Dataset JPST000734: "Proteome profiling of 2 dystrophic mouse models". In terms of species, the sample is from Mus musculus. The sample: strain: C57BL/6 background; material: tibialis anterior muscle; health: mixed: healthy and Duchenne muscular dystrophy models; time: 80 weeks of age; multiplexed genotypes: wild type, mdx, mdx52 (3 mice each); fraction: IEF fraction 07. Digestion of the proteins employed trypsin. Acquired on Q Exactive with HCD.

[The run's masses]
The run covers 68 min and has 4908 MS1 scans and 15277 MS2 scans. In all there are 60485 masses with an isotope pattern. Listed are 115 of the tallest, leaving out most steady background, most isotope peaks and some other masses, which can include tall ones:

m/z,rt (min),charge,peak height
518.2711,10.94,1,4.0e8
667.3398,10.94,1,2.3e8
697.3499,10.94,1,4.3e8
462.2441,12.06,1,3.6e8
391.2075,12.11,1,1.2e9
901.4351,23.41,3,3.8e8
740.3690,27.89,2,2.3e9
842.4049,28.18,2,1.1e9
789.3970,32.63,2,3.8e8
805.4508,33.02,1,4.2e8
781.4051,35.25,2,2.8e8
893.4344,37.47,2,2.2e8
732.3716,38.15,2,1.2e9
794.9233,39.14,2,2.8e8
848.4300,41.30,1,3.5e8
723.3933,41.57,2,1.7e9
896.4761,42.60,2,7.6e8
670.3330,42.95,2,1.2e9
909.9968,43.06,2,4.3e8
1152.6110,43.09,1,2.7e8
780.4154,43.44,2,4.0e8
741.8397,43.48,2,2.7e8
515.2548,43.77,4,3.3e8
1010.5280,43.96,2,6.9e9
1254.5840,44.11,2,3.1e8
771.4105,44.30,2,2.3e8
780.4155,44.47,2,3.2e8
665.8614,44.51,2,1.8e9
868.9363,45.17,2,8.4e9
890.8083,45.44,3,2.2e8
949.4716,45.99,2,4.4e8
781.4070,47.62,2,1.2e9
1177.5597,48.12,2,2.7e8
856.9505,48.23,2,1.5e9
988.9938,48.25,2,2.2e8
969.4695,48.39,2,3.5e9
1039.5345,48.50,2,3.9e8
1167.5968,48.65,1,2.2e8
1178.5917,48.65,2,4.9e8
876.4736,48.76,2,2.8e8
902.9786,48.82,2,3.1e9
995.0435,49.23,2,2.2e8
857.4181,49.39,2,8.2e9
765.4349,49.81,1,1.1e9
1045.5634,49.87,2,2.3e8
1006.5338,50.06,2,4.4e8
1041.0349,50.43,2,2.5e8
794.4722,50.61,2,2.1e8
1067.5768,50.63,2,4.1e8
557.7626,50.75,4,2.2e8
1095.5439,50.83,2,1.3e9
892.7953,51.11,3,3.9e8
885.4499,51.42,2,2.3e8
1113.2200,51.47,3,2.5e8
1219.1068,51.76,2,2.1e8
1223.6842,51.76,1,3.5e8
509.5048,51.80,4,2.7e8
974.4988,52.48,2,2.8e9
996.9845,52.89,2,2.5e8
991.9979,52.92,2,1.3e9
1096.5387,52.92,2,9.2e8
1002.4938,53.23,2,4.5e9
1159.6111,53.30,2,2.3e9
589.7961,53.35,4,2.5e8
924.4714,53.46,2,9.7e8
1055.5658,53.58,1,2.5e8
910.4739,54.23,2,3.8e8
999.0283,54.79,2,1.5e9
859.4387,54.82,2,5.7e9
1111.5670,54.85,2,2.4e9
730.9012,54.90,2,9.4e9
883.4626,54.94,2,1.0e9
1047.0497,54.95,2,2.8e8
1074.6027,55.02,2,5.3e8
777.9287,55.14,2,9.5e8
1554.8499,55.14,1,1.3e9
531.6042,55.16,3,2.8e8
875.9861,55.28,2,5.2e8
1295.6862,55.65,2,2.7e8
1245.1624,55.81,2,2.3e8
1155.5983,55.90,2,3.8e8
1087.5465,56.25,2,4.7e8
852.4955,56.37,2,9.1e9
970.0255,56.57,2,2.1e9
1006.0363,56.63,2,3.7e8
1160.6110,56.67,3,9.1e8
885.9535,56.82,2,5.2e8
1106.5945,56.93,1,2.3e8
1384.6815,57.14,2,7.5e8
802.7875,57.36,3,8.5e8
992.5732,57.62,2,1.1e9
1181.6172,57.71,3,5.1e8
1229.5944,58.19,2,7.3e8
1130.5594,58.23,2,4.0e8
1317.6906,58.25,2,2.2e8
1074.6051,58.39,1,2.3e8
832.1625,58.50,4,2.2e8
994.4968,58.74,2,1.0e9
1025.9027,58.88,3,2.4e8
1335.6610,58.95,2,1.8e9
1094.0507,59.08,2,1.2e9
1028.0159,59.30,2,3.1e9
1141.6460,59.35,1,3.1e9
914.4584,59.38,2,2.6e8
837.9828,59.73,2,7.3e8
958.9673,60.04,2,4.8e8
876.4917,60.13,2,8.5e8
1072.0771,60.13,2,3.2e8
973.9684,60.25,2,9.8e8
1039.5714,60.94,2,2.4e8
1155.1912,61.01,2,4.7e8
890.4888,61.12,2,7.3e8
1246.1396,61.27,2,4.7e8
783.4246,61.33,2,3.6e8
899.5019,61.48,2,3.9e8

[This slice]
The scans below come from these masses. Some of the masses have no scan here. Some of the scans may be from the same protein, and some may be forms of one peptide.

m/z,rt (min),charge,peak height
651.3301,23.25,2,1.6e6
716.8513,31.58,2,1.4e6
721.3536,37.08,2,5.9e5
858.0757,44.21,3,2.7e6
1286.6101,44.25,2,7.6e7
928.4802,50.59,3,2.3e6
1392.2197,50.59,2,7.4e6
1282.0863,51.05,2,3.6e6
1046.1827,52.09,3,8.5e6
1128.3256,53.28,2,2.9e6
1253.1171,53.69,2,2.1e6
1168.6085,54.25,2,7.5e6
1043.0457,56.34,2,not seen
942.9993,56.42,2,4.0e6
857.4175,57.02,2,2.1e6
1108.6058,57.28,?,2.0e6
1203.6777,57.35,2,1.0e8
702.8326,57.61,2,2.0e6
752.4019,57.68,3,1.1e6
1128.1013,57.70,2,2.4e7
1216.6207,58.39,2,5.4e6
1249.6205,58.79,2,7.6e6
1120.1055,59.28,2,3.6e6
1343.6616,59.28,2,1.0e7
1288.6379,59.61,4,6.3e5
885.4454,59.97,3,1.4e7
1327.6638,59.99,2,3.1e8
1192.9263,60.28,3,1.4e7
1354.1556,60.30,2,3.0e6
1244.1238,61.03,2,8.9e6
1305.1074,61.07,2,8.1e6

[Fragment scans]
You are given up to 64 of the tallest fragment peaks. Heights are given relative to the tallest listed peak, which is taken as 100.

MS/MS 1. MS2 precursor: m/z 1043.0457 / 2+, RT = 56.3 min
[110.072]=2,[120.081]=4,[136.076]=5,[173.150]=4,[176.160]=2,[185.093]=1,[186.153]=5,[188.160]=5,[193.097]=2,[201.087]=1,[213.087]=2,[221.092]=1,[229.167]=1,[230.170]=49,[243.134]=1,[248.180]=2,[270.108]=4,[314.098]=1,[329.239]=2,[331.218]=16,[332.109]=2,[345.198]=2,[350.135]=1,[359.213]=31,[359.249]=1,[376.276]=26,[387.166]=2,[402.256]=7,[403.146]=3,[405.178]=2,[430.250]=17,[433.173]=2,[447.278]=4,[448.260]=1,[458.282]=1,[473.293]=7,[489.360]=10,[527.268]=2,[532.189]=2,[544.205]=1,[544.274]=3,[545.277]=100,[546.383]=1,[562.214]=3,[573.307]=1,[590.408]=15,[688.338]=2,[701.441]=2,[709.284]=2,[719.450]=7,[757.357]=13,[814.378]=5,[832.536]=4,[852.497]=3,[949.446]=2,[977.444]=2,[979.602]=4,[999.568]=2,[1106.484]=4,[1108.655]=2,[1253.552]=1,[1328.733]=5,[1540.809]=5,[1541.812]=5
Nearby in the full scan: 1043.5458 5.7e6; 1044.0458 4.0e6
Peaks accounted for:
immonium F	120.081
immonium Y	136.076
int. DP-CO	185.093
int. GY-CO	193.097
int. DP	213.087
int. GY	221.092
tag ion	230.170
int. LE	243.134
int. PDG	270.108
a1	331.218
int. GYE	350.135
b1	359.213
y1-NH3	359.249
y1	376.276
a2	402.256
b2	430.250
int. PDGY	433.173
y2	489.360
b3-H2O	527.268
b3	545.277
int. PDGYE	562.214
y3	590.408
y4-H2O	701.441
int. PDGYEF	709.284
y4	719.450
b5	757.357
b6	814.378
y5	832.536
a7	949.446
b7	977.444
y6	979.602
b8	1106.484
y7	1108.655
b9	1253.552
y9	1328.733
y11	1540.809
y11 M+1	1541.812
Sequences that fit:
* [TMT6plex]-EADPDGYEFLETLK[TMT6plex], probability 99%
Source protein: Calsequestrin-1 (Casq1, O09165)

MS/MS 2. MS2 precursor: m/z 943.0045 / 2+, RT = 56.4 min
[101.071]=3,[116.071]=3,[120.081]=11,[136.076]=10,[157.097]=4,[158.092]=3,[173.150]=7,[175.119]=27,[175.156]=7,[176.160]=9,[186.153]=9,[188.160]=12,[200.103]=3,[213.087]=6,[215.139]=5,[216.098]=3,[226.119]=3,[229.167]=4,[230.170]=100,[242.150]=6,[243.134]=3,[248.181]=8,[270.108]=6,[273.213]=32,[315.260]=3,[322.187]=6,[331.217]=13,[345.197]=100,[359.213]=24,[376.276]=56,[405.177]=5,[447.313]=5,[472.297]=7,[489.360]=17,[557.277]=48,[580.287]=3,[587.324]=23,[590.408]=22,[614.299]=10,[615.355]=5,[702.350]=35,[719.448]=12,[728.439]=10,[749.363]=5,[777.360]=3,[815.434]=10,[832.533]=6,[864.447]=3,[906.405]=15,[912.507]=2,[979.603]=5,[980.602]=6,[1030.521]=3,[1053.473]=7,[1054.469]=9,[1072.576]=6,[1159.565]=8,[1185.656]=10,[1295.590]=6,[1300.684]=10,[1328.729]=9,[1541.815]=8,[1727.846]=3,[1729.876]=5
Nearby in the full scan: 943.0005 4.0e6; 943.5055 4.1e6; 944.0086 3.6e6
Relative to scan 1, this peptide measures about 200.08 Da lighter. The peaks in common include scan 1's y1, y2, y3, y4, y5, y6 and y9. Shifted by that mass: scan 1's b3 to 345.197 (b1 here), b5 to 557.277 (b3 here), b6 to 614.299 (b4 here), b7 to 777.360 (b5 here), b8 to 906.405 (b6 here).
Peaks accounted for:
immonium F	120.081
immonium Y	136.076
int. PD	213.087
int. TL	215.139
tag ion	230.170
int. LE	243.134
int. PDG	270.108
b1	345.197
y1	376.276
y2	489.360
b3	557.277
y3	590.408
b4	614.299
y4	719.448
a5	749.363
b5	777.360
y5	832.533
b6	906.405
y6	979.603
y6 M+1	980.602
b7	1053.473
b7 M+1	1054.469
b9	1295.590
y9	1328.729
Sequences that fit:
* [TMT6plex]-DPDGYEFLETLK[TMT6plex], probability 99%
Source protein: Calsequestrin-1 (Casq1, O09165)

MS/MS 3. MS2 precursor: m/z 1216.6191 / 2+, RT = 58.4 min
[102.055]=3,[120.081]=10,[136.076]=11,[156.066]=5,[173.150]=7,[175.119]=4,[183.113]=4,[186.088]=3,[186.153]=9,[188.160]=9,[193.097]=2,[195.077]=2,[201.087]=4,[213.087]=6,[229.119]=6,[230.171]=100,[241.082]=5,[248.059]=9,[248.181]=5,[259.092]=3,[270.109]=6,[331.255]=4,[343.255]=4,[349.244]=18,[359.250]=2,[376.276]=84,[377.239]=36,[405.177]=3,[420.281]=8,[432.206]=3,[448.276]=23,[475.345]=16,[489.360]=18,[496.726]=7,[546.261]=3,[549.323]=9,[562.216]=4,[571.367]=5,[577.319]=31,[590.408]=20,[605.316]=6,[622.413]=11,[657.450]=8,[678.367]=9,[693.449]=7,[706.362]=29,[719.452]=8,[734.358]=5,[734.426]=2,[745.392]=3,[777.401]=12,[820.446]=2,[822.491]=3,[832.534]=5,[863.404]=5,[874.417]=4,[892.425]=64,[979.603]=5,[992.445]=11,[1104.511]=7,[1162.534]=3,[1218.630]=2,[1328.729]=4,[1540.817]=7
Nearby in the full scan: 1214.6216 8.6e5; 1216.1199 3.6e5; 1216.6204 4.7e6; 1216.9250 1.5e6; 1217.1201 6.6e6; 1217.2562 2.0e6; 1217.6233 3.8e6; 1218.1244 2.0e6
Against scan 1, this peptide measures about 347.15 Da heavier. The peaks in common include scan 1's y1, y2, y3, y4, y5, y6, y9 and y11. Shifted by that mass: that scan's b1 to 706.362 (b4 here), b2 to 777.401 (b5 here), b3 to 892.425 (b6 here), b5 to 1104.511 (b8 here).
Peaks accounted for:
immonium E	102.055
immonium F	120.081
immonium Y	136.076
int. AE	201.087
int. DP	213.087
tag ion	230.171
int. EE-H2O	241.082
int. EE	259.092
int. PDG	270.109
a1	349.244
y1-NH3	359.250
y1	376.276
b1	377.239
a2	420.281
b2	448.276
y2	489.360
a3	549.323
int. PDGYE	562.216
b3	577.319
y3	590.408
a4	678.367
b4	706.362
y4	719.452
b5	777.401
y5	832.534
b6-H2O	874.417
b6	892.425
y6	979.603
b8	1104.511
y9	1328.729
y11	1540.817
Sequences that fit:
* [TMT6plex]-FAEEADPDGYEFLETLK[TMT6plex], probability 99%
Source protein: Calsequestrin-1 (Casq1, O09165)

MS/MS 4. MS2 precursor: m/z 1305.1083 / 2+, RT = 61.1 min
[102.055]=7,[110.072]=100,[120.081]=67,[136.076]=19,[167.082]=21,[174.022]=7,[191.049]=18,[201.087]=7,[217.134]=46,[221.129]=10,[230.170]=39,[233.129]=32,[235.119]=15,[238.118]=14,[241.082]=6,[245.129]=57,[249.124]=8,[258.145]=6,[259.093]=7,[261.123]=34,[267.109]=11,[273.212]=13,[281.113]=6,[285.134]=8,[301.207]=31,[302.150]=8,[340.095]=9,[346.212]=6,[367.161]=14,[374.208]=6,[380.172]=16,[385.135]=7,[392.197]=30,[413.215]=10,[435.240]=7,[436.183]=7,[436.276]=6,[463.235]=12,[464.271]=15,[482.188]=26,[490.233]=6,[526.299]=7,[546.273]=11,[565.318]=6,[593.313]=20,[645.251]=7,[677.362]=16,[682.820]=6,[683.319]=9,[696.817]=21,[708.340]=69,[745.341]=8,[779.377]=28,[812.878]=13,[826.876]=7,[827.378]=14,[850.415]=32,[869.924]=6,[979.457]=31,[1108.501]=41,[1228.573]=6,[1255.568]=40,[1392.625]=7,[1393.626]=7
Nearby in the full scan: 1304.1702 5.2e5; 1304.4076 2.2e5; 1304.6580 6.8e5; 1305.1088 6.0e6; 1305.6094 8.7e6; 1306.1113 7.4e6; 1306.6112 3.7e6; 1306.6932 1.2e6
Peaks accounted for:
immonium E	102.055
immonium H	110.072
immonium F	120.081
immonium Y	136.076
int. AE	201.087
int. PF-CO	217.134
int. TF-CO	221.129
tag ion	230.170
int. PY-CO	233.129
int. HP	235.119
int. EE-H2O	241.082
int. PF	245.129
int. TF	249.124
int. EE	259.093
int. PY	261.123
a1	273.212
y2	281.113
int. FH	285.134
b1	301.207
int. PYI	374.208
int. PFF	392.197
a2	436.276
int. PFFA	463.235
b2	464.271
a3	565.318
b3	593.313
b10²⁺	696.817
b4	708.340
b11²⁺	745.341
b5	779.377
b12²⁺	826.876
b6	850.415
b7	979.457
b8	1108.501
b9	1255.568
b10	1392.625
b10 M+1	1393.626
Sequences that fit:
* [TMT6plex]-AYEDAAEEFHPYIPFFATFD, probability 99%
Source protein: Calsequestrin-1 (Casq1, O09165)

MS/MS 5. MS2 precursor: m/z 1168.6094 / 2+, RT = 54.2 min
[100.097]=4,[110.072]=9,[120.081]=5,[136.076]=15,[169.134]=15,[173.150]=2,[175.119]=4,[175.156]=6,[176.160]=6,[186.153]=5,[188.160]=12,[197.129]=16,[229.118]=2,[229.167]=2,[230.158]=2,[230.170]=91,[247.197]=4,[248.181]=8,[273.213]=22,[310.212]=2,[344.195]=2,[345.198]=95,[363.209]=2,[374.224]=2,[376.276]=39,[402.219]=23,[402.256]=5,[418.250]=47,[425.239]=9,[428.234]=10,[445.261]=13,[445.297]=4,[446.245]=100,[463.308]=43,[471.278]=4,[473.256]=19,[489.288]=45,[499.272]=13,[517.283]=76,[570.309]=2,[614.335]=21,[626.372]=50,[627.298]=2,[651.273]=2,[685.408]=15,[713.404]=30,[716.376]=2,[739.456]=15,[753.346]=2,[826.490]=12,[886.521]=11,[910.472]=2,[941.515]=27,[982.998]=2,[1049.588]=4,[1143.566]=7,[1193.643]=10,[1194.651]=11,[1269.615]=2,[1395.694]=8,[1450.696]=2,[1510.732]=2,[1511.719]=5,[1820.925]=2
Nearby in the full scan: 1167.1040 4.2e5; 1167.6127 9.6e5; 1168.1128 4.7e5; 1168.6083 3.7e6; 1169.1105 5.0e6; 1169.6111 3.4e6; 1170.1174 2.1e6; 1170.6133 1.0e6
Peaks accounted for:
immonium F	120.081
immonium Y	136.076
int. PV-CO	169.134
int. PV	197.129
int. LD	229.118
tag ion	230.170
int. PVL	310.212
b1	345.198
y1	376.276
a2	418.250
int. PVLD	425.239
b2-H2O	428.234
y2-H2O	445.297
b2	446.245
y2	463.308
a3	489.288
b3-H2O	499.272
b3	517.283
b4	614.335
y3	626.372
int. PVLDSD	627.298
a5	685.408
b5	713.404
y4	739.456
b6	826.490
y5	886.521
y14²⁺	910.472
b7	941.515
y6	1049.588
b9	1143.566
y8	1193.643
y8 M+1	1194.651
b11-H2O	1269.615
y10	1395.694
b12	1450.696
y11	1510.732
Sequences that fit:
* [TMT6plex]-DTAPVLDSDGSYFIYSK[TMT6plex], probability 99%
Source protein: Ighg protein (Ighg, Q8R3H6)

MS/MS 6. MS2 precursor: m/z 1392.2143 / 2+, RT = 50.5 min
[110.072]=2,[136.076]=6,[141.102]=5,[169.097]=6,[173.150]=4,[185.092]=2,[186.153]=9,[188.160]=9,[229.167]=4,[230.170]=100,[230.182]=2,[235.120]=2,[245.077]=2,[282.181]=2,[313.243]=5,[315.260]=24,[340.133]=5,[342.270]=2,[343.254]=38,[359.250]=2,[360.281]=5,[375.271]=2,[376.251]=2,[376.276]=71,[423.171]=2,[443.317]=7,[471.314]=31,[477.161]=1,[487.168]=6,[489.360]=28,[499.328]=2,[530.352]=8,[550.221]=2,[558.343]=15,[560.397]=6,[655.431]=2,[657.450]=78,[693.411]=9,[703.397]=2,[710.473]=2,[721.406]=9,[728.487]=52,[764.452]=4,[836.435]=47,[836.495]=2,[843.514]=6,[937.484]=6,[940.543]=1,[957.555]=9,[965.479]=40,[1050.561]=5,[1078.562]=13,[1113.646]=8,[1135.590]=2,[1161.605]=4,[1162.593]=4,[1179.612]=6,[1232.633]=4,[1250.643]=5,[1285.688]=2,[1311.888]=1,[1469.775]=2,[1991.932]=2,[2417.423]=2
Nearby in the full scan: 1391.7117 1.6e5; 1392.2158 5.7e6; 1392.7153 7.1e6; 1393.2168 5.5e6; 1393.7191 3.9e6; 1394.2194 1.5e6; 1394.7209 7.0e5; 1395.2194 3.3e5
Peaks accounted for:
immonium Y	136.076
int. AP-CO	141.102
int. AP	169.097
tag ion	230.170
int. DE	245.077
int. PAL	282.181
a1	315.260
b1	343.254
y1-NH3	359.250
y1	376.276
a2	443.317
b2	471.314
y2	489.360
a3	530.352
b3	558.343
y3	560.397
y4	657.450
a4	693.411
b4-H2O	703.397
b4	721.406
y5	728.487
b5	836.435
y6	843.514
a6	937.484
y7	957.555
b6	965.479
a7	1050.561
b7	1078.562
y9	1113.646
b8-H2O	1161.605
b8-NH3	1162.593
b8	1179.612
b9-H2O	1232.633
b9	1250.643
y11	1285.688
y13-CH4SO	1469.775
b17-CH4SO	1991.932
Sequences that fit:
* [TMT6plex]-LQSYDEITAM[Oxidation]TGDGVNDAPALK[TMT6plex], probability 99%
Source protein: Sarcoplasmic/endoplasmic reticulum calcium ATPase 1 (Atp2a1, Q8R429)

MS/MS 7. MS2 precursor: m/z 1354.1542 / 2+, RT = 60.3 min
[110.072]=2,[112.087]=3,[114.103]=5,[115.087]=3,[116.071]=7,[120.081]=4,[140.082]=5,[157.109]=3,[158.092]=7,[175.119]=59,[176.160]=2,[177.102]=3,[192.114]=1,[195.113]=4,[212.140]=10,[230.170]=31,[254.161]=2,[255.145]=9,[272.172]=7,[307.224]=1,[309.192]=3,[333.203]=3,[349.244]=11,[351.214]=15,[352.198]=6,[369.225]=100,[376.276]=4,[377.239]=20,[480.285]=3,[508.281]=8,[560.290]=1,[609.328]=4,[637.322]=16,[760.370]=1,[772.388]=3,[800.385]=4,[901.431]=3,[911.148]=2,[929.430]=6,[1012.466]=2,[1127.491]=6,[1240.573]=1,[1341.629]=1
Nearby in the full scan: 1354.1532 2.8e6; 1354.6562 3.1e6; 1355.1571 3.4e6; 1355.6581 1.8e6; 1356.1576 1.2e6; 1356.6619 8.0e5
Peaks accounted for:
immonium R-NH3	112.087
immonium F	120.081
y1-H2O	157.109
y1-NH3	158.092
y1	175.119
int. PP	195.113
tag ion	230.170
y2-H2O	254.161
y2-NH3	255.145
y2	272.172
a1	349.244
y3-H2O	351.214
y3-NH3	352.198
y3	369.225
b1	377.239
a2	480.285
b2	508.281
a3	609.328
b3	637.322
a4	772.388
b4	800.385
a5	901.431
b5	929.430
b6-CH4SO	1012.466
b7-CH4SO	1127.491
b8-CH4SO	1240.573
b9-CH4SO	1341.629
Sequences that fit:
* [TMT6plex]-FMEYEM[Oxidation]DLTFVGVVGM[Oxidation]LDPPR, probability 90%
Source protein: Sarcoplasmic/endoplasmic reticulum calcium ATPase 1 (Atp2a1, Q8R429)

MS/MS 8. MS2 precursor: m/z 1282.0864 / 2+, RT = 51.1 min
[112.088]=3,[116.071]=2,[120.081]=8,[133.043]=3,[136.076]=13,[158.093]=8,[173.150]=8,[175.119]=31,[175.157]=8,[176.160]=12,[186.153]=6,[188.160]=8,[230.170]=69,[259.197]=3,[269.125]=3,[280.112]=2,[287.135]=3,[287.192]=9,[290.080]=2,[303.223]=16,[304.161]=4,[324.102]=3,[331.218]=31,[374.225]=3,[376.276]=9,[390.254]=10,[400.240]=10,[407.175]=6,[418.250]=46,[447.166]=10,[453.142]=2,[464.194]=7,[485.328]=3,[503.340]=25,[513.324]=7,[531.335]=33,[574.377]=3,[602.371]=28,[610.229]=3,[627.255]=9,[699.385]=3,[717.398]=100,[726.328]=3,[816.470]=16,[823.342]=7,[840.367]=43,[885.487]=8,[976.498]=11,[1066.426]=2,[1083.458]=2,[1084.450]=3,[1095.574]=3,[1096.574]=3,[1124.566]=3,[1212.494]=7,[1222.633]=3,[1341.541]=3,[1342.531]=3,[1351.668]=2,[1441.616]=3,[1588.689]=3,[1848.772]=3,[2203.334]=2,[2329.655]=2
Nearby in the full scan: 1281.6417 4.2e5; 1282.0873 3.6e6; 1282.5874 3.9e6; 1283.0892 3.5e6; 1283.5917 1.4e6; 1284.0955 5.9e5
Peaks accounted for:
immonium R-NH3	112.088
immonium F	120.081
immonium C(cam)	133.043
immonium Y	136.076
y1-NH3	158.093
y1	175.119
tag ion	230.170
y2-NH3	287.135
int. C[Carbamidomethyl]E	290.080
a1	303.223
y2	304.161
int. YC[Carbamidomethyl]	324.102
b1	331.218
a2	390.254
b2-H2O	400.240
int. VC[Carbamidomethyl]F	407.175
b2	418.250
y3-NH3	447.166
int. YC[Carbamidomethyl]E	453.142
y3	464.194
a3	503.340
b3-H2O	513.324
b3	531.335
a4	574.377
b4	602.371
y4-NH3	610.229
y4	627.255
b5-H2O	699.385
b5	717.398
y5	726.328
b6	816.470
y6-NH3	823.342
y6	840.367
b7	976.498
y8-NH3	1066.426
y8	1083.458
y9	1212.494
b9	1222.633
y10	1341.541
b10	1351.668
Sequences that fit:
* [TMT6plex]-TSLADVC[Carbamidomethyl]FVEEQN[Deamidated]NVYC[Carbamidomethyl]ER, probability 98%
Source protein: LIM domain-binding protein 3 (Ldb3, Q9JKS4)

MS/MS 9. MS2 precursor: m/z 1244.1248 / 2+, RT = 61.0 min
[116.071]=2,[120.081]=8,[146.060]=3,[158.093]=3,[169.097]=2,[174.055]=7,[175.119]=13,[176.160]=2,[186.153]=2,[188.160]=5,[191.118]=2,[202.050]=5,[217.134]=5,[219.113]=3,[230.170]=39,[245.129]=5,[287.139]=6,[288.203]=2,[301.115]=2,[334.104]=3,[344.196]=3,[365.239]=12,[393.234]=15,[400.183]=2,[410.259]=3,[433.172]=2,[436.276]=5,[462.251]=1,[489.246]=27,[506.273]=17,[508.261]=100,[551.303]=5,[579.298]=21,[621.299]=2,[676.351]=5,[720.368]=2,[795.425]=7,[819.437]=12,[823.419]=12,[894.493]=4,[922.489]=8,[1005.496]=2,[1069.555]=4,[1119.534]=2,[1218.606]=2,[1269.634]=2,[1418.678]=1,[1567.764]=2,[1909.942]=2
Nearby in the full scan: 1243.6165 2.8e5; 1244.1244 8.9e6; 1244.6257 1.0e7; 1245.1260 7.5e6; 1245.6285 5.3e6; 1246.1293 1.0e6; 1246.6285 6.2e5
Peaks accounted for:
immonium F	120.081
y1-NH3	158.093
int. AP	169.097
y1	175.119
int. FA-CO	191.118
int. PF-CO	217.134
int. FA	219.113
tag ion	230.170
int. PF	245.129
y2	288.203
int. NAD	301.115
int. DW[Dioxidation]	334.104
int. PFV	344.196
a1	365.239
b1	393.234
int. VNAD	400.183
int. VDW[Dioxidation]	433.172
y3-NH3	489.246
y3	506.273
b2	508.261
a3	551.303
b3	579.298
y4	621.299
b4	676.351
y5	720.368
a5	795.425
y6	819.437
b5	823.419
a6	894.493
b6	922.489
y8	1005.496
b7	1069.555
y9	1119.534
y10	1218.606
b9	1269.634
y12	1418.678
Sequences that fit:
* [TMT6plex]-YDAPFVFAEVNADVVDW[Dioxidation]IR, probability 90%
Source protein: Protein-glutamine gamma-glutamyltransferase 2 (Tgm2, P21981)

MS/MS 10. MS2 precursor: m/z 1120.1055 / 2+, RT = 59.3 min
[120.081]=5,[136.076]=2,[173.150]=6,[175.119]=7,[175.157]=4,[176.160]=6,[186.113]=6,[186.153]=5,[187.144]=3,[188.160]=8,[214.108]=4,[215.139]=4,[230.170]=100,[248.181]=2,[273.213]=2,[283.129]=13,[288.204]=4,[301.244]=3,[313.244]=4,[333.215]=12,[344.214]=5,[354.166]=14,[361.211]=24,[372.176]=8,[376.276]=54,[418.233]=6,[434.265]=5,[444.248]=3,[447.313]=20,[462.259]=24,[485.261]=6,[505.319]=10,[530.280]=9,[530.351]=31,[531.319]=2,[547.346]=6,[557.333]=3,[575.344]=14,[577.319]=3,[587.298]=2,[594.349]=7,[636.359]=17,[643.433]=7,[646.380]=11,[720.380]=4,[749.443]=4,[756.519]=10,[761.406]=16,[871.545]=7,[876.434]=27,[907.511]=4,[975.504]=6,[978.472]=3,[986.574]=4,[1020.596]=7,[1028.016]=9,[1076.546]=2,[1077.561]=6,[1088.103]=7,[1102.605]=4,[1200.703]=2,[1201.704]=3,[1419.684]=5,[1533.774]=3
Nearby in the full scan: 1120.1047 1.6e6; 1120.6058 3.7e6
Peaks accounted for:
tag ion	230.170
a1	333.215
b1	361.211
y1	376.276
a2	434.265
b2-H2O	444.248
y2	447.313
b2	462.259
y3-CH4SO	530.351
a3	547.346
b3-H2O	557.333
b3	575.344
y3-NH3	577.319
y3	594.349
y4-CH4SO	643.433
b4	646.380
y5-CH4SO	756.519
b5	761.406
y6-CH4SO	871.545
b6	876.434
b7	975.504
y7-CH4SO	986.574
b8	1076.546
precursor-CH4SO²⁺	1088.103
y9-CH4SO	1200.703
b11	1419.684
Sequences that fit:
* [TMT6plex]-MTLADDVTLDDLIM[Oxidation]AK[TMT6plex], probability 99%
Source protein: 26S proteasome regulatory subunit 4 (Psmc1, P62192)

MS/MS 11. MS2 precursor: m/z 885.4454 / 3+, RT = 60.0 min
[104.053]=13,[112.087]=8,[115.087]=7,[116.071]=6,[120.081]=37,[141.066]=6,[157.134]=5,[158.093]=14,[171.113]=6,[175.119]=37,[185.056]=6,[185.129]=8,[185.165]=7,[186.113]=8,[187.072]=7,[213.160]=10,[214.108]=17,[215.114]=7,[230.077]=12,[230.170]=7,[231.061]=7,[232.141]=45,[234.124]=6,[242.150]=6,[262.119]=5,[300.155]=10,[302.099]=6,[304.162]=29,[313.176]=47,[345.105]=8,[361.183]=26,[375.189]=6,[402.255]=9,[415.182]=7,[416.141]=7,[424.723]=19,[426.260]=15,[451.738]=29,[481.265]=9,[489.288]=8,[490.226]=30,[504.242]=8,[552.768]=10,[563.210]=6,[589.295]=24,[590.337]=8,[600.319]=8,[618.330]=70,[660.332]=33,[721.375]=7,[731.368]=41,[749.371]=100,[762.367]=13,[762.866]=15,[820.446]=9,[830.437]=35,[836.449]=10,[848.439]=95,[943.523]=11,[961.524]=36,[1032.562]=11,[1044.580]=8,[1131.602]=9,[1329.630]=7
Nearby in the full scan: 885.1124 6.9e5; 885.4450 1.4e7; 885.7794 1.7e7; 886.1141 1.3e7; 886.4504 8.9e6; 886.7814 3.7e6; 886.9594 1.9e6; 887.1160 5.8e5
Peaks accounted for:
immonium M	104.053
immonium R-NH3	112.087
immonium F	120.081
int. LA-CO	157.134
y1-NH3	158.093
int. VA	171.113
y1	175.119
int. LA	185.129
int. VL-CO	185.165
int. AD	187.072
int. VL	213.160
y2-NH3	215.114
int. DN	230.077
tag ion	230.170
int. DD	231.061
y2	232.141
int. NF-CO	234.124
int. VAA	242.150
int. NF	262.119
int. LAD	300.155
int. ADD	302.099
int. DDN	345.105
y3	361.183
b2	402.255
int. LADD	415.182
int. ADDN	416.141
b3	489.288
y4	490.226
y5	589.295
a4	590.337
b4-H2O	600.319
b4	618.330
y6	660.332
a5	721.375
y7	731.368
b5	749.371
a6	820.446
y8	830.437
b6	848.439
y9	943.523
b7	961.524
b8	1032.562
y11	1131.602
Sequences that fit:
* [TMT6plex]-TASEMVLADDNFSTIVAAVEEGR, probability 99%
Source protein: Sarcoplasmic/endoplasmic reticulum calcium ATPase 1 (Atp2a1, Q8R429) (or a close relative)

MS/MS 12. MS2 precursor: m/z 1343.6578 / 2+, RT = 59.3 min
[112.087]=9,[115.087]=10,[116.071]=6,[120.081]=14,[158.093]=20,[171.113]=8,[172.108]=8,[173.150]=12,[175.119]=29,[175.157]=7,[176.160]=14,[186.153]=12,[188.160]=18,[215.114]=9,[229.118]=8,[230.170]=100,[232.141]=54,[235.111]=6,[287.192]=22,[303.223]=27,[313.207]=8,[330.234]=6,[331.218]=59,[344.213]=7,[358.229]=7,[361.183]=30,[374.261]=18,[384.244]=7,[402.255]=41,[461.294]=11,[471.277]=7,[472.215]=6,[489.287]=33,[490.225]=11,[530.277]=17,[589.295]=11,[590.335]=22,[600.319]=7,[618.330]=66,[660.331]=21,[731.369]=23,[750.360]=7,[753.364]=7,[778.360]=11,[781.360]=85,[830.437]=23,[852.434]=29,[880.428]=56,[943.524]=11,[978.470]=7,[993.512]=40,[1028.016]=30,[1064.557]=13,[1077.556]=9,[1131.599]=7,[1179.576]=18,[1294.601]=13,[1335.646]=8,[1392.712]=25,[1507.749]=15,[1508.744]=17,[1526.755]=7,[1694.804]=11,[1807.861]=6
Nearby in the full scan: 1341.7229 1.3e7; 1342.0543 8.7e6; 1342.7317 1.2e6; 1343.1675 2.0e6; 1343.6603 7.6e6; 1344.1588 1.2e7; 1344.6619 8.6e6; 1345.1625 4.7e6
Compared with scan 11, this peptide measures about 31.99 Da heavier. Shared peaks include that scan's y3, y4, y5, y6, y7, y8, y9 and y11. Shifted by that mass: that scan's b5 to 781.360, b6 to 880.428, b7 to 993.512, b8 to 1064.557.
Peaks accounted for:
immonium R-NH3	112.087
immonium F	120.081
y1-NH3	158.093
int. VA	171.113
y1	175.119
y2-NH3	215.114
int. VE	229.118
tag ion	230.170
y2	232.141
a1	303.223
b1	331.218
y3	361.183
a2	374.261
b2-H2O	384.244
b2	402.255
a3	461.294
b3-H2O	471.277
y4-H2O	472.215
b3	489.287
y4	490.225
y5	589.295
a4	590.335
b4-H2O	600.319
b4	618.330
y6	660.331
y7	731.369
a5	753.364
b5	781.360
y8	830.437
a6	852.434
b6	880.428
y9	943.524
b7	993.512
b8	1064.557
y11	1131.599
b9	1179.576
b10	1294.601
y13	1392.712
y14	1507.749
y14 M+1	1508.744
Sequences that fit:
* [TMT6plex]-TASEM[Dioxidation]VLADDNFSTIVAAVEEGR, probability 90%
Source protein: Sarcoplasmic/endoplasmic reticulum calcium ATPase 1 (Atp2a1, Q8R429) (or a close relative)

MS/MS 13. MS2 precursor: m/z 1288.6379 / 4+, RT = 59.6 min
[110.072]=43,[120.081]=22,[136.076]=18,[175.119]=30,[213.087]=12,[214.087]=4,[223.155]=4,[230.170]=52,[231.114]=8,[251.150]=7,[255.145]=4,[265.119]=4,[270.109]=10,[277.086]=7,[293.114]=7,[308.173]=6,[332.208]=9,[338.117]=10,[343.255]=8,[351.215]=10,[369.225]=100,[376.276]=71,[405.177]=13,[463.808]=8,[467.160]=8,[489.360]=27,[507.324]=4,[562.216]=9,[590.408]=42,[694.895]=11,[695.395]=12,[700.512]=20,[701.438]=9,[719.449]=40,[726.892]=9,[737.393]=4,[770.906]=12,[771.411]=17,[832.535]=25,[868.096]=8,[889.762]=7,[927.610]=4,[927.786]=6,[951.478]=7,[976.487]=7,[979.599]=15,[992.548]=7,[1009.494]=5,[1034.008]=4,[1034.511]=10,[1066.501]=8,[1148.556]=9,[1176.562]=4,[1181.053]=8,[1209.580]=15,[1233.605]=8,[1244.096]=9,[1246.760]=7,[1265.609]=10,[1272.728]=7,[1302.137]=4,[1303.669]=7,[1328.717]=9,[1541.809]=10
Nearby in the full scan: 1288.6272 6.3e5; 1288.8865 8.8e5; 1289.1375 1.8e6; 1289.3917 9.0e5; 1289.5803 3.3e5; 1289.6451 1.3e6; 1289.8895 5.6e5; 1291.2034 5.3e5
Peaks accounted for:
immonium H	110.072
immonium F	120.081
immonium Y	136.076
int. DP	213.087
int. IH-CO	223.155
tag ion	230.170
int. IH	251.150
int. YE-CO	265.119
int. PDG	270.109
int. YE	293.114
int. GIH	308.173
b1	343.255
y1	376.276
b4²⁺	463.808
y2	489.360
b5²⁺	507.324
int. PDGYE	562.216
y3	590.408
b2	700.512
y4-H2O	701.438
y4	719.449
b8²⁺	726.892
y11²⁺	770.906
y11²⁺ M+1	771.411
y5	832.535
y6	979.599
y9	1328.717
Sequences that fit:
* [TMT6plex]-LK[TMT6plex]PESM[Oxidation]YETW[Dioxidation]EDDLDGIHIVAFAEEADPDGYEFLETLK[TMT6plex], probability 30%
Source protein: Calsequestrin-1 (Casq1, O09165), if the peptide is right

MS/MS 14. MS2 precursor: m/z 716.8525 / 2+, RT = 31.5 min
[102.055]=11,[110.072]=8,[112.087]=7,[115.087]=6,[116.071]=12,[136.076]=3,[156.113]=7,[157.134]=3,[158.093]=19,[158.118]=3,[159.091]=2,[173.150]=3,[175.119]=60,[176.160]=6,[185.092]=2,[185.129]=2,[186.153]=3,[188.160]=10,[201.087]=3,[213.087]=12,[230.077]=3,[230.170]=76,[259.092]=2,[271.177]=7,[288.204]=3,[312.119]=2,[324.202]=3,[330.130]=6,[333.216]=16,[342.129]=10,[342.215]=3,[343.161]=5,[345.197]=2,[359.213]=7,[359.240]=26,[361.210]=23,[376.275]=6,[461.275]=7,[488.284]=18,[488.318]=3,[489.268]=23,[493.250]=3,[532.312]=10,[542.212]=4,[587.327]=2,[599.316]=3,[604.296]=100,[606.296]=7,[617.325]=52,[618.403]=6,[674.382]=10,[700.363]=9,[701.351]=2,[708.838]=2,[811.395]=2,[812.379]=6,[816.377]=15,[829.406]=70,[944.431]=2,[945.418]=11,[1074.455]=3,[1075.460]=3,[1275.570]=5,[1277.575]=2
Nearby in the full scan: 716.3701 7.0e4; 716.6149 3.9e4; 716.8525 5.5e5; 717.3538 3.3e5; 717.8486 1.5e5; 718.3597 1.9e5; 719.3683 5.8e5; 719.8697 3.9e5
Peaks accounted for:
immonium E	102.055
immonium R-NH3	112.087
int. AL-CO	157.134
y1-NH3	158.093
y1	175.119
int. DP-CO	185.092
int. AL	185.129
int. EA	201.087
int. DP	213.087
tag ion	230.170
int. EE	259.092
y2-NH3	271.177
y2	288.204
int. EEA-H2O	312.119
int. EEA	330.130
a1	333.216
int. PDE	342.129
y3-NH3	342.215
y3	359.240
b1	361.210
a2	461.275
y4	488.284
b2	489.268
int. PDEEA	542.212
y5-H2O	599.316
b3	604.296
y5	617.325
b4	701.351
y7-H2O	811.395
y7-NH3	812.379
b5	816.377
y7	829.406
y8	944.431
b6	945.418
b7	1074.455
b7 M+1	1075.460
Sequences that fit:
* [TMT6plex]-MQDPDEEALR, probability 99%
Source protein: LIM domain-binding protein 3 (Ldb3, Q9JKS4)

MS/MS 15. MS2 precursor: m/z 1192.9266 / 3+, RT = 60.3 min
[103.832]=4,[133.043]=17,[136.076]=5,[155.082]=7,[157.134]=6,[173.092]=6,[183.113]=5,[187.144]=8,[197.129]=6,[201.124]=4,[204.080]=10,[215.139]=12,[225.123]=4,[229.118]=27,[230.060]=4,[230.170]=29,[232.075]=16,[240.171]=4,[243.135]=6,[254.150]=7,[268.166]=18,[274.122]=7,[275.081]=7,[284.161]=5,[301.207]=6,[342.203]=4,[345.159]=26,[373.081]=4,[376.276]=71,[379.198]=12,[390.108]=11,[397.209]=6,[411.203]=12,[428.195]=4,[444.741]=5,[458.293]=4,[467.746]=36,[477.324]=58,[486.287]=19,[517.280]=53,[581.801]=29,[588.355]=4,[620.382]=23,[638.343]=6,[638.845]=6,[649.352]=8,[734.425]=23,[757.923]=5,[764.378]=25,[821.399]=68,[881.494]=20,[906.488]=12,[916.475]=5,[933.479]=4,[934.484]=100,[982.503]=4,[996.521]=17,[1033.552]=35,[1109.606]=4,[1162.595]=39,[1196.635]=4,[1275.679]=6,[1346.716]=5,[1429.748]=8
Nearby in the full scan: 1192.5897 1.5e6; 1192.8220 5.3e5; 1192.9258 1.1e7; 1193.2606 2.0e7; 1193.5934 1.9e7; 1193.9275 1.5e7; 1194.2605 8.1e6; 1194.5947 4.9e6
Peaks accounted for:
immonium C(cam)	133.043
immonium Y	136.076
int. AT-H2O	155.082
int. AT	173.092
int. SL-H2O	183.113
int. TI-CO	187.144
int. TI-H2O	197.129
int. SL	201.124
int. C[Carbamidomethyl]A-CO	204.080
int. TI	215.139
int. EL-H2O	225.123
int. VE	229.118
tag ion	230.170
int. C[Carbamidomethyl]A	232.075
int. EL	243.135
int. IC[Carbamidomethyl]	274.122
int. C[Carbamidomethyl]N	275.081
b1	301.207
int. LVE	342.203
int. IC[Carbamidomethyl]A	345.159
y1	376.276
int. C[Carbamidomethyl]ND	390.108
a3	458.293
y2	477.324
b3	486.287
y3	620.382
b4	649.352
y4	734.425
b5	764.378
b6	821.399
y5	881.494
a7	906.488
b7-H2O	916.475
b7	934.484
y6	996.521
b8	1033.552
y7	1109.606
b9	1162.595
y8	1196.635
b10	1275.679
b11	1346.716
b12-H2O	1429.748
Sequences that fit:
* [TMT6plex]-AGQYDGLVELATIC[Carbamidomethyl]ALC[Carbamidomethyl]NDSSLDFNE[Methyl]TK[TMT6plex], probability 90%
Source protein: Sarcoplasmic/endoplasmic reticulum calcium ATPase 1 (Atp2a1, Q8R429)

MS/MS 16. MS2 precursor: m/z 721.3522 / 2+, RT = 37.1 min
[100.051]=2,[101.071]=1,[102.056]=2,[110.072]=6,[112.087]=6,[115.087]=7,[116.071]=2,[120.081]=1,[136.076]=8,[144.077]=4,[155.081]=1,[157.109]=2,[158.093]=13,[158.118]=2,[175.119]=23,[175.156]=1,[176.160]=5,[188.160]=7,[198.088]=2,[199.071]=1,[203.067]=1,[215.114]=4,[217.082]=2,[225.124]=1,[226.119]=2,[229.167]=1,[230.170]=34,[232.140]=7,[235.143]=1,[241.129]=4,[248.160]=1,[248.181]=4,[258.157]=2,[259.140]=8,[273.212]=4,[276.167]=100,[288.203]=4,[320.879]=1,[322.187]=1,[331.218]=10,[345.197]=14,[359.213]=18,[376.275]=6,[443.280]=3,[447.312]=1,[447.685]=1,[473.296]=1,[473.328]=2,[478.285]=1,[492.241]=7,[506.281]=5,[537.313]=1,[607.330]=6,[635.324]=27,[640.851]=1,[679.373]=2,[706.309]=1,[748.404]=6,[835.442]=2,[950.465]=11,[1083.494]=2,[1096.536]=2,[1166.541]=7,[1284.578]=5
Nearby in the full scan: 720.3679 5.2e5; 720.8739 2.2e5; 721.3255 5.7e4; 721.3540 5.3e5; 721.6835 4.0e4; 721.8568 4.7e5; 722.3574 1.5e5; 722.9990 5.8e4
Peaks accounted for:
immonium E	102.056
immonium R-NH3	112.087
immonium F	120.081
y1-H2O	157.109
y1-NH3	158.093
y1	175.119
int. DT-H2O	199.071
int. SD	203.067
int. DT	217.082
tag ion	230.170
y2-H2O	258.157
y2-NH3	259.140
y2	276.167
a1	331.218
b1	359.213
a2	478.285
y4	492.241
b2	506.281
a3	607.330
b3	635.324
b4	748.404
b5	835.442
b6	950.465
y9	1083.494
b8	1166.541
Sequences that fit:
* [TMT6plex]-EFEISDTDTR, probability 99%
Source protein: Vitrin (Vit, Q8VHI5)

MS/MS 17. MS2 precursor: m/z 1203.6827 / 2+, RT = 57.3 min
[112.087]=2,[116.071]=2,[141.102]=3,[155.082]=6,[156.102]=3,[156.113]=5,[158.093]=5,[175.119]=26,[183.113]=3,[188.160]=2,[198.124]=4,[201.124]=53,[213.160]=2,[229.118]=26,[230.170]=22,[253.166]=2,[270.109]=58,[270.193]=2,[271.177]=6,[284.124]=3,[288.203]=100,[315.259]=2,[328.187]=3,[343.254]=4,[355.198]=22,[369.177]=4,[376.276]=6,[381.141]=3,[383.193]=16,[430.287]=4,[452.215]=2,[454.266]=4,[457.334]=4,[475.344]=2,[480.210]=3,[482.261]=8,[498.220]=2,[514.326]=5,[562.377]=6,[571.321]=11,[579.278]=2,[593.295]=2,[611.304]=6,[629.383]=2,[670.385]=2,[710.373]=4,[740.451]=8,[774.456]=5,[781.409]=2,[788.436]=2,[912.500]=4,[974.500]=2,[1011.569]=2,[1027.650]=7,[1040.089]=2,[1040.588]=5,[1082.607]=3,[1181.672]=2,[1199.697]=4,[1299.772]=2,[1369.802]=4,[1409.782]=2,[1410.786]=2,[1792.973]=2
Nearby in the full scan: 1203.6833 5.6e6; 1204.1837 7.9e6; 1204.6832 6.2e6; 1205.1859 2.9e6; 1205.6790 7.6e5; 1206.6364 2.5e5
Peaks accounted for:
immonium R-NH3	112.087
int. PG	155.082
y1-NH3	158.093
y1	175.119
a2	201.124
int. IV	213.160
b2	229.118
tag ion	230.170
int. PGD	270.109
y2-H2O	270.193
y2-NH3	271.177
int. PAD	284.124
y2	288.203
b3	328.187
int. VPGD	369.177
int. PGDI	383.193
a5	454.266
int. K[TMT6plex]V	457.334
b5	482.261
y5	571.321
b6-H2O	579.278
int. PGDIVE	611.304
int. VGDK[TMT6plex]	629.383
y6	670.385
b7	710.373
y7	1027.650
y18²⁺	1040.089
y18²⁺ M+1	1040.588
y9	1199.697
y11	1369.802
Sequences that fit:
* DIVPGDIVEVAVGDK[TMT6plex]VPADIR, probability 75%
* DIVPGDIVEVAVGDK[TMT6plex]VPADLR, probability 25%
Source protein: Sarcoplasmic/endoplasmic reticulum calcium ATPase 1 (Atp2a1, Q8R429) (or a close relative)

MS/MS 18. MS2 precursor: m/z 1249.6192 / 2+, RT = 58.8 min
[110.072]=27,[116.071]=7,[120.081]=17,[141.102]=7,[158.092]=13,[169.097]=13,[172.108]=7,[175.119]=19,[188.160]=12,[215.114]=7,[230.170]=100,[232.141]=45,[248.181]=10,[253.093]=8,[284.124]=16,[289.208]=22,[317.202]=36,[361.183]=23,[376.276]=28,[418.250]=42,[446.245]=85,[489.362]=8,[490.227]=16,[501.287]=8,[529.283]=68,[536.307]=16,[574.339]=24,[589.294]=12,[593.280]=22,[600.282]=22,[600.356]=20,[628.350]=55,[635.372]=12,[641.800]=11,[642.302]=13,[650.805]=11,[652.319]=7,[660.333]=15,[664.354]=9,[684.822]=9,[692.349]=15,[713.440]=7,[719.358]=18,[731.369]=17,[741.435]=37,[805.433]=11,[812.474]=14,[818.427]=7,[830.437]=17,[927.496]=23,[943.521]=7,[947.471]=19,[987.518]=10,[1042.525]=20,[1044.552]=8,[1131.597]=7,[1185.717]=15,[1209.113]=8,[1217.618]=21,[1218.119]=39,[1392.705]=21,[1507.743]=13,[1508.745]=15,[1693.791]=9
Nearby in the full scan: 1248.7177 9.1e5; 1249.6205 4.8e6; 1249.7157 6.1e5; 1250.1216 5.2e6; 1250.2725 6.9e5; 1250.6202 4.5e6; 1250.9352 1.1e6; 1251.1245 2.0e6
Relative to scan 11, this peptide measures about 156.09 Da lighter. Shared peaks include that scan's y3, y4, y5, y6, y7, y8, y9 and y11. Shifted by that mass: that scan's b5 to 593.280 (b3 here), b6 to 692.349 (b4 here), b7 to 805.433 (b5 here).
Peaks accounted for:
immonium F	120.081
y1-NH3	158.092
y1	175.119
y2-NH3	215.114
tag ion	230.170
y2	232.141
a1	289.208
b1	317.202
y3	361.183
a2	418.250
b2	446.245
y4	490.227
b3-CH4SO	529.283
y5	589.294
b3	593.280
b4-CH4SO	628.350
y6	660.333
a4	664.354
b4	692.349
y7	731.369
b5-CH4SO	741.435
b5	805.433
b6-CH4SO	812.474
y8	830.437
b7-CH4SO	927.496
y9	943.521
b8-CH4SO	1042.525
y11	1131.597
precursor-CH4SO²⁺	1217.618
precursor-CH4SO²⁺ M+1	1218.119
y13	1392.705
y14	1507.743
y14 M+1	1508.745
y16	1693.791
Sequences that fit:
* [TMT6plex]-SEM[Oxidation]VLADDNFSTIVAAVEEGR, probability 99%
Source protein: Sarcoplasmic/endoplasmic reticulum calcium ATPase 1 (Atp2a1, Q8R429) (or a close relative)

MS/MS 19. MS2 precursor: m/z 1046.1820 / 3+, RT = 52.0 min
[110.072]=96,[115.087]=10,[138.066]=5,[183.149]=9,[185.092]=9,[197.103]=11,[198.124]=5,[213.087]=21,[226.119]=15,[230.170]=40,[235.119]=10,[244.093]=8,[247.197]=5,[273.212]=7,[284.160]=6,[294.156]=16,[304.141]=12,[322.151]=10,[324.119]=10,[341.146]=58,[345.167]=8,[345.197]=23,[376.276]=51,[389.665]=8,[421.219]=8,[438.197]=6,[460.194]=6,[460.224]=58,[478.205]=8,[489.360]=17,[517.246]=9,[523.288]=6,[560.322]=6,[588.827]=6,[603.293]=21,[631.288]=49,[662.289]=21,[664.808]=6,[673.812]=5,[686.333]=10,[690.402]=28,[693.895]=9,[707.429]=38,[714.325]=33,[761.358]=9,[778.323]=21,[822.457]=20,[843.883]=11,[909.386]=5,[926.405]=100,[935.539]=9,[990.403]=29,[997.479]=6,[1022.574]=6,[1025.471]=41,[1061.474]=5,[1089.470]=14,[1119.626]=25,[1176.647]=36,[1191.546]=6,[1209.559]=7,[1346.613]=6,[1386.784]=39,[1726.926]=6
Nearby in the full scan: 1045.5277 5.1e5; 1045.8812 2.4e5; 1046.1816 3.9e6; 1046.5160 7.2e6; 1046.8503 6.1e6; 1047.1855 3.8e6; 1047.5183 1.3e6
Peaks accounted for:
immonium H	110.072
int. PS	185.092
int. PQ-CO	198.124
int. PD	213.087
int. PQ	226.119
tag ion	230.170
int. HP	235.119
int. QD	244.093
int. VPS	284.160
int. PSH-H2O	304.141
int. PSH	322.151
int. PQD	341.146
b1	345.197
y1	376.276
int. VPSH	421.219
int. PQDP	438.197
b2	460.224
int. HPQD	478.205
y2	489.360
b3	517.246
y8²⁺	588.827
a4	603.293
b4	631.288
int. PSHPQD	662.289
y3-NH3	690.402
y10²⁺	693.895
y3	707.429
b5-CH4SO	714.325
b5	778.323
y4	822.457
b7-CH4SO	926.405
y5	935.539
b7	990.403
y6	1022.574
b8-CH4SO	1025.471
a8	1061.474
b8	1089.470
y7	1119.626
y8	1176.647
b10-CH4SO	1209.559
b11-CH4SO	1346.613
y10	1386.784
y13	1726.926
Sequences that fit:
* [TMT6plex]-DDGNM[Oxidation]PDVPSHPQDPLGPSLDW[Dioxidation]LK[TMT6plex], probability 90%
Source protein: NADH dehydrogenase [ubiquinone] 1 alpha subcomplex subunit 3 (Ndufa3, Q9CQ91)

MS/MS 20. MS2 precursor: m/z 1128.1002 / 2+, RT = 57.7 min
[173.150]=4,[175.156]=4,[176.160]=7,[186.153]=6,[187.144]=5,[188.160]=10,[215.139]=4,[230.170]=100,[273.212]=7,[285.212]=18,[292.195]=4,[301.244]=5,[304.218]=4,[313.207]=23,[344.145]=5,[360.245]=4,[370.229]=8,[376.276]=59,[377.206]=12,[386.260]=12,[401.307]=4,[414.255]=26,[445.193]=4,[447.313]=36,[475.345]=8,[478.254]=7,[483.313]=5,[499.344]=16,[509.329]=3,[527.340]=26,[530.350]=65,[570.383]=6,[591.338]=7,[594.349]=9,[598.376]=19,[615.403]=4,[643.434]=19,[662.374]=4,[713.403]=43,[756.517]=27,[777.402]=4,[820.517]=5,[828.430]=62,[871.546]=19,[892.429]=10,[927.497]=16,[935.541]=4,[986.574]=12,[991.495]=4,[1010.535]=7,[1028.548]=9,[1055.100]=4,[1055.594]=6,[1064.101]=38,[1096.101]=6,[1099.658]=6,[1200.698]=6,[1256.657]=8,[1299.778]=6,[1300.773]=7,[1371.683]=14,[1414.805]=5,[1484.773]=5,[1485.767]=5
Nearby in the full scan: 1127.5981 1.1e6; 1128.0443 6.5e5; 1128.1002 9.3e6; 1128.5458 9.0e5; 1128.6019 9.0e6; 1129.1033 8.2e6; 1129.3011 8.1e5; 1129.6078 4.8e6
Compared with scan 10, this peptide measures about 15.99 Da heavier. Shared peaks include that scan's y1, y2 and y3. Moved by the same mass: scan 10's b1 to 377.206, b2 to 478.254, b3 to 591.338, b4 to 662.374, b5 to 777.402.
Peaks accounted for:
tag ion	230.170
y1	376.276
b1	377.206
b2-CH4SO	414.255
y2	447.313
b2	478.254
b3-CH4SO	527.340
y3-CH4SO	530.350
b3	591.338
y3	594.349
b4-CH4SO	598.376
y4-CH4SO	643.434
b4	662.374
b5-CH4SO	713.403
y5-CH4SO	756.517
b5	777.402
y5	820.517
b6-CH4SO	828.430
y6-CH4SO	871.546
b6	892.429
b7-CH4SO	927.497
y6	935.541
y7-CH4SO	986.574
b7	991.495
b8-CH4SO	1028.548
precursor-CH4SO²⁺	1096.101
y8-CH4SO	1099.658
y9-CH4SO	1200.698
b10-CH4SO	1256.657
y10-CH4SO	1299.778
y10-CH4SO M+1	1300.773
b11-CH4SO	1371.683
y11-CH4SO	1414.805
b12-CH4SO	1484.773
b12-CH4SO M+1	1485.767
Sequences that fit:
* [TMT6plex]-M[Oxidation]TLADDVTLDDLIM[Oxidation]AK[TMT6plex], probability 99%
Source protein: 26S proteasome regulatory subunit 4 (Psmc1, P62192)

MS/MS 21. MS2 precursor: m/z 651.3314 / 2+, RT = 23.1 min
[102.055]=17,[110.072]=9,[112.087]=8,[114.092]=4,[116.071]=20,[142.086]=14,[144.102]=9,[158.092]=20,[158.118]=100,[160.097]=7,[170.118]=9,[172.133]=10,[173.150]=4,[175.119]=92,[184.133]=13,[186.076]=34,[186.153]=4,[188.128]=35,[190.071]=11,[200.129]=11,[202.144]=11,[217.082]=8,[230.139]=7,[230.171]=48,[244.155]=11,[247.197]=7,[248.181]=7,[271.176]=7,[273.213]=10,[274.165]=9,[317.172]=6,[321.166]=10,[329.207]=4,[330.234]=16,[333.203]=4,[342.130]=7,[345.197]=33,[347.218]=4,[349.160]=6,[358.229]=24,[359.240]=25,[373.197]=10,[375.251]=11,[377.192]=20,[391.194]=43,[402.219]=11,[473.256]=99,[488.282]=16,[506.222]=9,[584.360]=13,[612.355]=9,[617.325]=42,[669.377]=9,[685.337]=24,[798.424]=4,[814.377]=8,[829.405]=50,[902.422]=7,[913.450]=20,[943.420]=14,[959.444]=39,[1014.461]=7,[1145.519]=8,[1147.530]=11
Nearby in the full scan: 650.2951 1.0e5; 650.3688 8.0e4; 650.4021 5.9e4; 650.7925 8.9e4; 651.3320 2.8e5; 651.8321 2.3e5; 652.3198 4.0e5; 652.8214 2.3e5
Compared with scan 14, this peptide measures about 131.04 Da lighter. The peaks in common include scan 14's y1, y3, y4, y5 and y7. Shifted by that mass: scan 14's b2 to 358.229 (b1 here), b3 to 473.256 (b2 here), b5 to 685.337 (b4 here), b6 to 814.377 (b5 here), b7 to 943.420 (b6 here).
Peaks accounted for:
immonium E	102.055
immonium R-NH3	112.087
y1-NH3	158.092
y1	175.119
tag ion	230.171
y2-NH3	271.176
a1	330.234
int. PDE	342.130
b1	358.229
y3	359.240
b2	473.256
y4	488.282
y5	617.325
b4	685.337
b5	814.377
y7	829.405
b6	943.420
b7	1014.461
Sequences that fit:
* [TMT6plex]-QDPDEEALR, probability 99%
Source protein: LIM domain-binding protein 3 (Ldb3, Q9JKS4)

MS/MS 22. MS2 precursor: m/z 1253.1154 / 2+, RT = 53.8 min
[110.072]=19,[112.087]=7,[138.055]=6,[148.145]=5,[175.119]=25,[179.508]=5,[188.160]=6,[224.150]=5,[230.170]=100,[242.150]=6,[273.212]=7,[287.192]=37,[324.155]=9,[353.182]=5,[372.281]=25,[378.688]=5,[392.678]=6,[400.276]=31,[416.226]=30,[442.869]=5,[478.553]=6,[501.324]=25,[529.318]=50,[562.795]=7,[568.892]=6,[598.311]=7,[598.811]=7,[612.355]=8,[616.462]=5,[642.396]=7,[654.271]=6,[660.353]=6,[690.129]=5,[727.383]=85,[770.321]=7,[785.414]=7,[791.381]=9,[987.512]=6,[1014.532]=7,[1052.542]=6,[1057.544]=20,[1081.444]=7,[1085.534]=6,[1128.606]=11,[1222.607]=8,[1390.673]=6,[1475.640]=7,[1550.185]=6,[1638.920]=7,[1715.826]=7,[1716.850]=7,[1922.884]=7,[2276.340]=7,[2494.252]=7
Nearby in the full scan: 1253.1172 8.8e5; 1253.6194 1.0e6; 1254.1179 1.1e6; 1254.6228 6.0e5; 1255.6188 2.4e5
Peaks accounted for:
immonium R-NH3	112.087
y1	175.119
tag ion	230.170
b1	287.192
int. PPE	324.155
a2	372.281
b2	400.276
y4	416.226
a3	501.324
b3	529.318
b4-CH4SO	612.355
y6	642.396
b5-CH4SO	727.383
b5	791.381
y9-NH3	1014.532
b8-CH4SO	1052.542
y10	1128.606
Sequences that fit:
* [TMT6plex]-GLEM[Oxidation]DPIDC[Carbamidomethyl]TPPEYILPGSR, probability 90%
Source protein: Clustered mitochondria protein homolog (Cluh, Q5SW19)

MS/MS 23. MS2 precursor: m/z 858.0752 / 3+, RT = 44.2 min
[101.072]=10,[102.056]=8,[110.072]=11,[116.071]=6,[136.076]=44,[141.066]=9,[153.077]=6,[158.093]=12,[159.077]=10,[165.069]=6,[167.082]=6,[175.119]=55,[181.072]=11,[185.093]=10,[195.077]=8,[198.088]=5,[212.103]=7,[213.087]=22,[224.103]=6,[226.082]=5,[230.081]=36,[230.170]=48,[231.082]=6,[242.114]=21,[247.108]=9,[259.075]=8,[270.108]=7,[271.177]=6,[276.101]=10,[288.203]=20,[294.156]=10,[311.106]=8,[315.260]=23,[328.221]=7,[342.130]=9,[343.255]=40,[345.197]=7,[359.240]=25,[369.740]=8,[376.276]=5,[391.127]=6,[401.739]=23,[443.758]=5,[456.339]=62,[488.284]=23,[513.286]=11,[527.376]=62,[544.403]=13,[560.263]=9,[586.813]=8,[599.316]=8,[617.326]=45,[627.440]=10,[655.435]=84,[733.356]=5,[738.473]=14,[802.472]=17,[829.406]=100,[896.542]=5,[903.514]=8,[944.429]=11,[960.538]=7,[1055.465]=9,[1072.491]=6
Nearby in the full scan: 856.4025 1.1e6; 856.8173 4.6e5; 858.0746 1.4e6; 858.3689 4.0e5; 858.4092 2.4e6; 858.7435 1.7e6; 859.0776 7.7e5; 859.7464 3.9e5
Compared with scan 14, the neutral mass is about 1139.51 Da heavier. Recurring here: that scan's y1, y2, y3, y4, y5, y7 and y8.
Peaks accounted for:
immonium Q	101.072
immonium E	102.056
immonium Y	136.076
int. TG-H2O	141.066
y1-NH3	158.093
int. TG	159.077
y1	175.119
int. DP-CO	185.093
int. DP	213.087
tag ion	230.170
y2-NH3	271.177
int. QM[Oxidation]	276.101
y2	288.203
int. YM[Oxidation]	311.106
a1	315.260
int. PDE	342.130
b1	343.255
y3	359.240
int. M[Oxidation]QD	391.127
b2	456.339
y4	488.284
b3	527.376
y5-H2O	599.316
y5	617.326
a4	627.440
b4	655.435
b5-CH4SO	738.473
b5	802.472
y7	829.406
b7-CH4SO	896.542
b6	903.514
y8	944.429
b7	960.538
y9-NH3	1055.465
y9	1072.491
Sequences that fit:
* [TMT6plex]-ILAQM[Oxidation]TGTEYM[Oxidation]QDPDEEALR, probability 99%
Source protein: LIM domain-binding protein 3 (Ldb3, Q9JKS4)

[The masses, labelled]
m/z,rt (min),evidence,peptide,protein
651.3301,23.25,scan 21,[TMT6plex]-QDPDEEALR,Ldb3
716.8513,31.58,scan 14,[TMT6plex]-MQDPDEEALR,Ldb3
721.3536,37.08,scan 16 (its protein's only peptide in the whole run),[TMT6plex]-EFEISDTDTR,Vit (rests on one peptide)
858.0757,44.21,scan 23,[TMT6plex]-ILAQM[Oxidation]TGTEYM[Oxidation]QDPDEEALR,Ldb3
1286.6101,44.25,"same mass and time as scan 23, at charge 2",[TMT6plex]-ILAQM[Oxidation]TGTEYM[Oxidation]QDPDEEALR,Ldb3
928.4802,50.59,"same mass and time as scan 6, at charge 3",[TMT6plex]-LQSYDEITAM[Oxidation]TGDGVNDAPALK[TMT6plex],Atp2a1
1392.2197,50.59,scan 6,[TMT6plex]-LQSYDEITAM[Oxidation]TGDGVNDAPALK[TMT6plex],Atp2a1
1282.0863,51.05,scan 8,[TMT6plex]-TSLADVC[Carbamidomethyl]FVEEQN[Deamidated]NVYC[Carbamidomethyl]ER,Ldb3
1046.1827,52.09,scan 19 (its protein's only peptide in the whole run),[TMT6plex]-DDGNM[Oxidation]PDVPSHPQDPLGPSLDW[Dioxidation]LK[TMT6plex],Ndufa3 (rests on one peptide)
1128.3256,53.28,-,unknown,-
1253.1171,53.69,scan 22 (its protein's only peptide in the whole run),[TMT6plex]-GLEM[Oxidation]DPIDC[Carbamidomethyl]TPPEYILPGSR,Cluh (rests on one peptide)
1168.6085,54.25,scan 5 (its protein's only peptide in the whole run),[TMT6plex]-DTAPVLDSDGSYFIYSK[TMT6plex],Ighg (rests on one peptide)
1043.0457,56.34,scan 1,[TMT6plex]-EADPDGYEFLETLK[TMT6plex],Casq1
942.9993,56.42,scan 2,[TMT6plex]-DPDGYEFLETLK[TMT6plex],Casq1
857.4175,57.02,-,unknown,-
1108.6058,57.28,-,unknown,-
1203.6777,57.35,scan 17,DIVPGDIVEVAVGDK[TMT6plex]VPADIR (I or L uncertain),Atp2a1 (or a close relative)
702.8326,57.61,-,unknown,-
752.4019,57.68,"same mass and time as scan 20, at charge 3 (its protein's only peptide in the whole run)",[TMT6plex]-M[Oxidation]TLADDVTLDDLIM[Oxidation]AK[TMT6plex],Psmc1 (rests on one peptide)
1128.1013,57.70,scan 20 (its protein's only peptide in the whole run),[TMT6plex]-M[Oxidation]TLADDVTLDDLIM[Oxidation]AK[TMT6plex],Psmc1 (rests on one peptide)
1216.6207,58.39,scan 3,[TMT6plex]-FAEEADPDGYEFLETLK[TMT6plex],Casq1
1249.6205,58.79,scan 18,[TMT6plex]-SEM[Oxidation]VLADDNFSTIVAAVEEGR,Atp2a1 (or a close relative)
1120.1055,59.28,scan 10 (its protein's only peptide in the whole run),[TMT6plex]-MTLADDVTLDDLIM[Oxidation]AK[TMT6plex],Psmc1 (rests on one peptide)
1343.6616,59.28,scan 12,[TMT6plex]-TASEM[Dioxidation]VLADDNFSTIVAAVEEGR,Atp2a1 (or a close relative)
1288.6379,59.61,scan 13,[TMT6plex]-LK[TMT6plex]PESM[Oxidation]YETW[Dioxidation]EDDLDGIHIVAFAEEADPDGYEFLETLK[TMT6plex] (only a guess),"Casq1, if the peptide is right"
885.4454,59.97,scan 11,[TMT6plex]-TASEMVLADDNFSTIVAAVEEGR,Atp2a1 (or a close relative)
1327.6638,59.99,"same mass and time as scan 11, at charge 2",[TMT6plex]-TASEMVLADDNFSTIVAAVEEGR,Atp2a1 (or a close relative)
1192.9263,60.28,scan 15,[TMT6plex]-AGQYDGLVELATIC[Carbamidomethyl]ALC[Carbamidomethyl]NDSSLDFNE[Methyl]TK[TMT6plex],Atp2a1
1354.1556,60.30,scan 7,[TMT6plex]-FMEYEM[Oxidation]DLTFVGVVGM[Oxidation]LDPPR,Atp2a1
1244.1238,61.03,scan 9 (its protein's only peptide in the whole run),[TMT6plex]-YDAPFVFAEVNADVVDW[Dioxidation]IR,Tgm2 (rests on one peptide)
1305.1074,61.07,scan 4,[TMT6plex]-AYEDAAEEFHPYIPFFATFD,Casq1

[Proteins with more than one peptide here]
- Scans 1, 2, 3 and 4: 4 peptides of Calsequestrin-1 (Casq1, O09165). These scans cover residues 196-215 and 288-304 of its 405 residues. Scan 13 may belong here too.
- Scans 6, 7, 11, 12, 15, 17 and 18: 6 peptides of Sarcoplasmic/endoplasmic reticulum calcium ATPase 1 (Atp2a1, Q8R429). These scans cover residues 144-164, 404-431, 584-604, 691-712 and 729-751 of its 994 residues. 3 of the peptides could also come from a close relative.
- Scans 8, 14, 21 and 23: 4 peptides of LIM domain-binding protein 3 (Ldb3, Q9JKS4). These scans cover residues 274-293 and 578-596 of its 723 residues.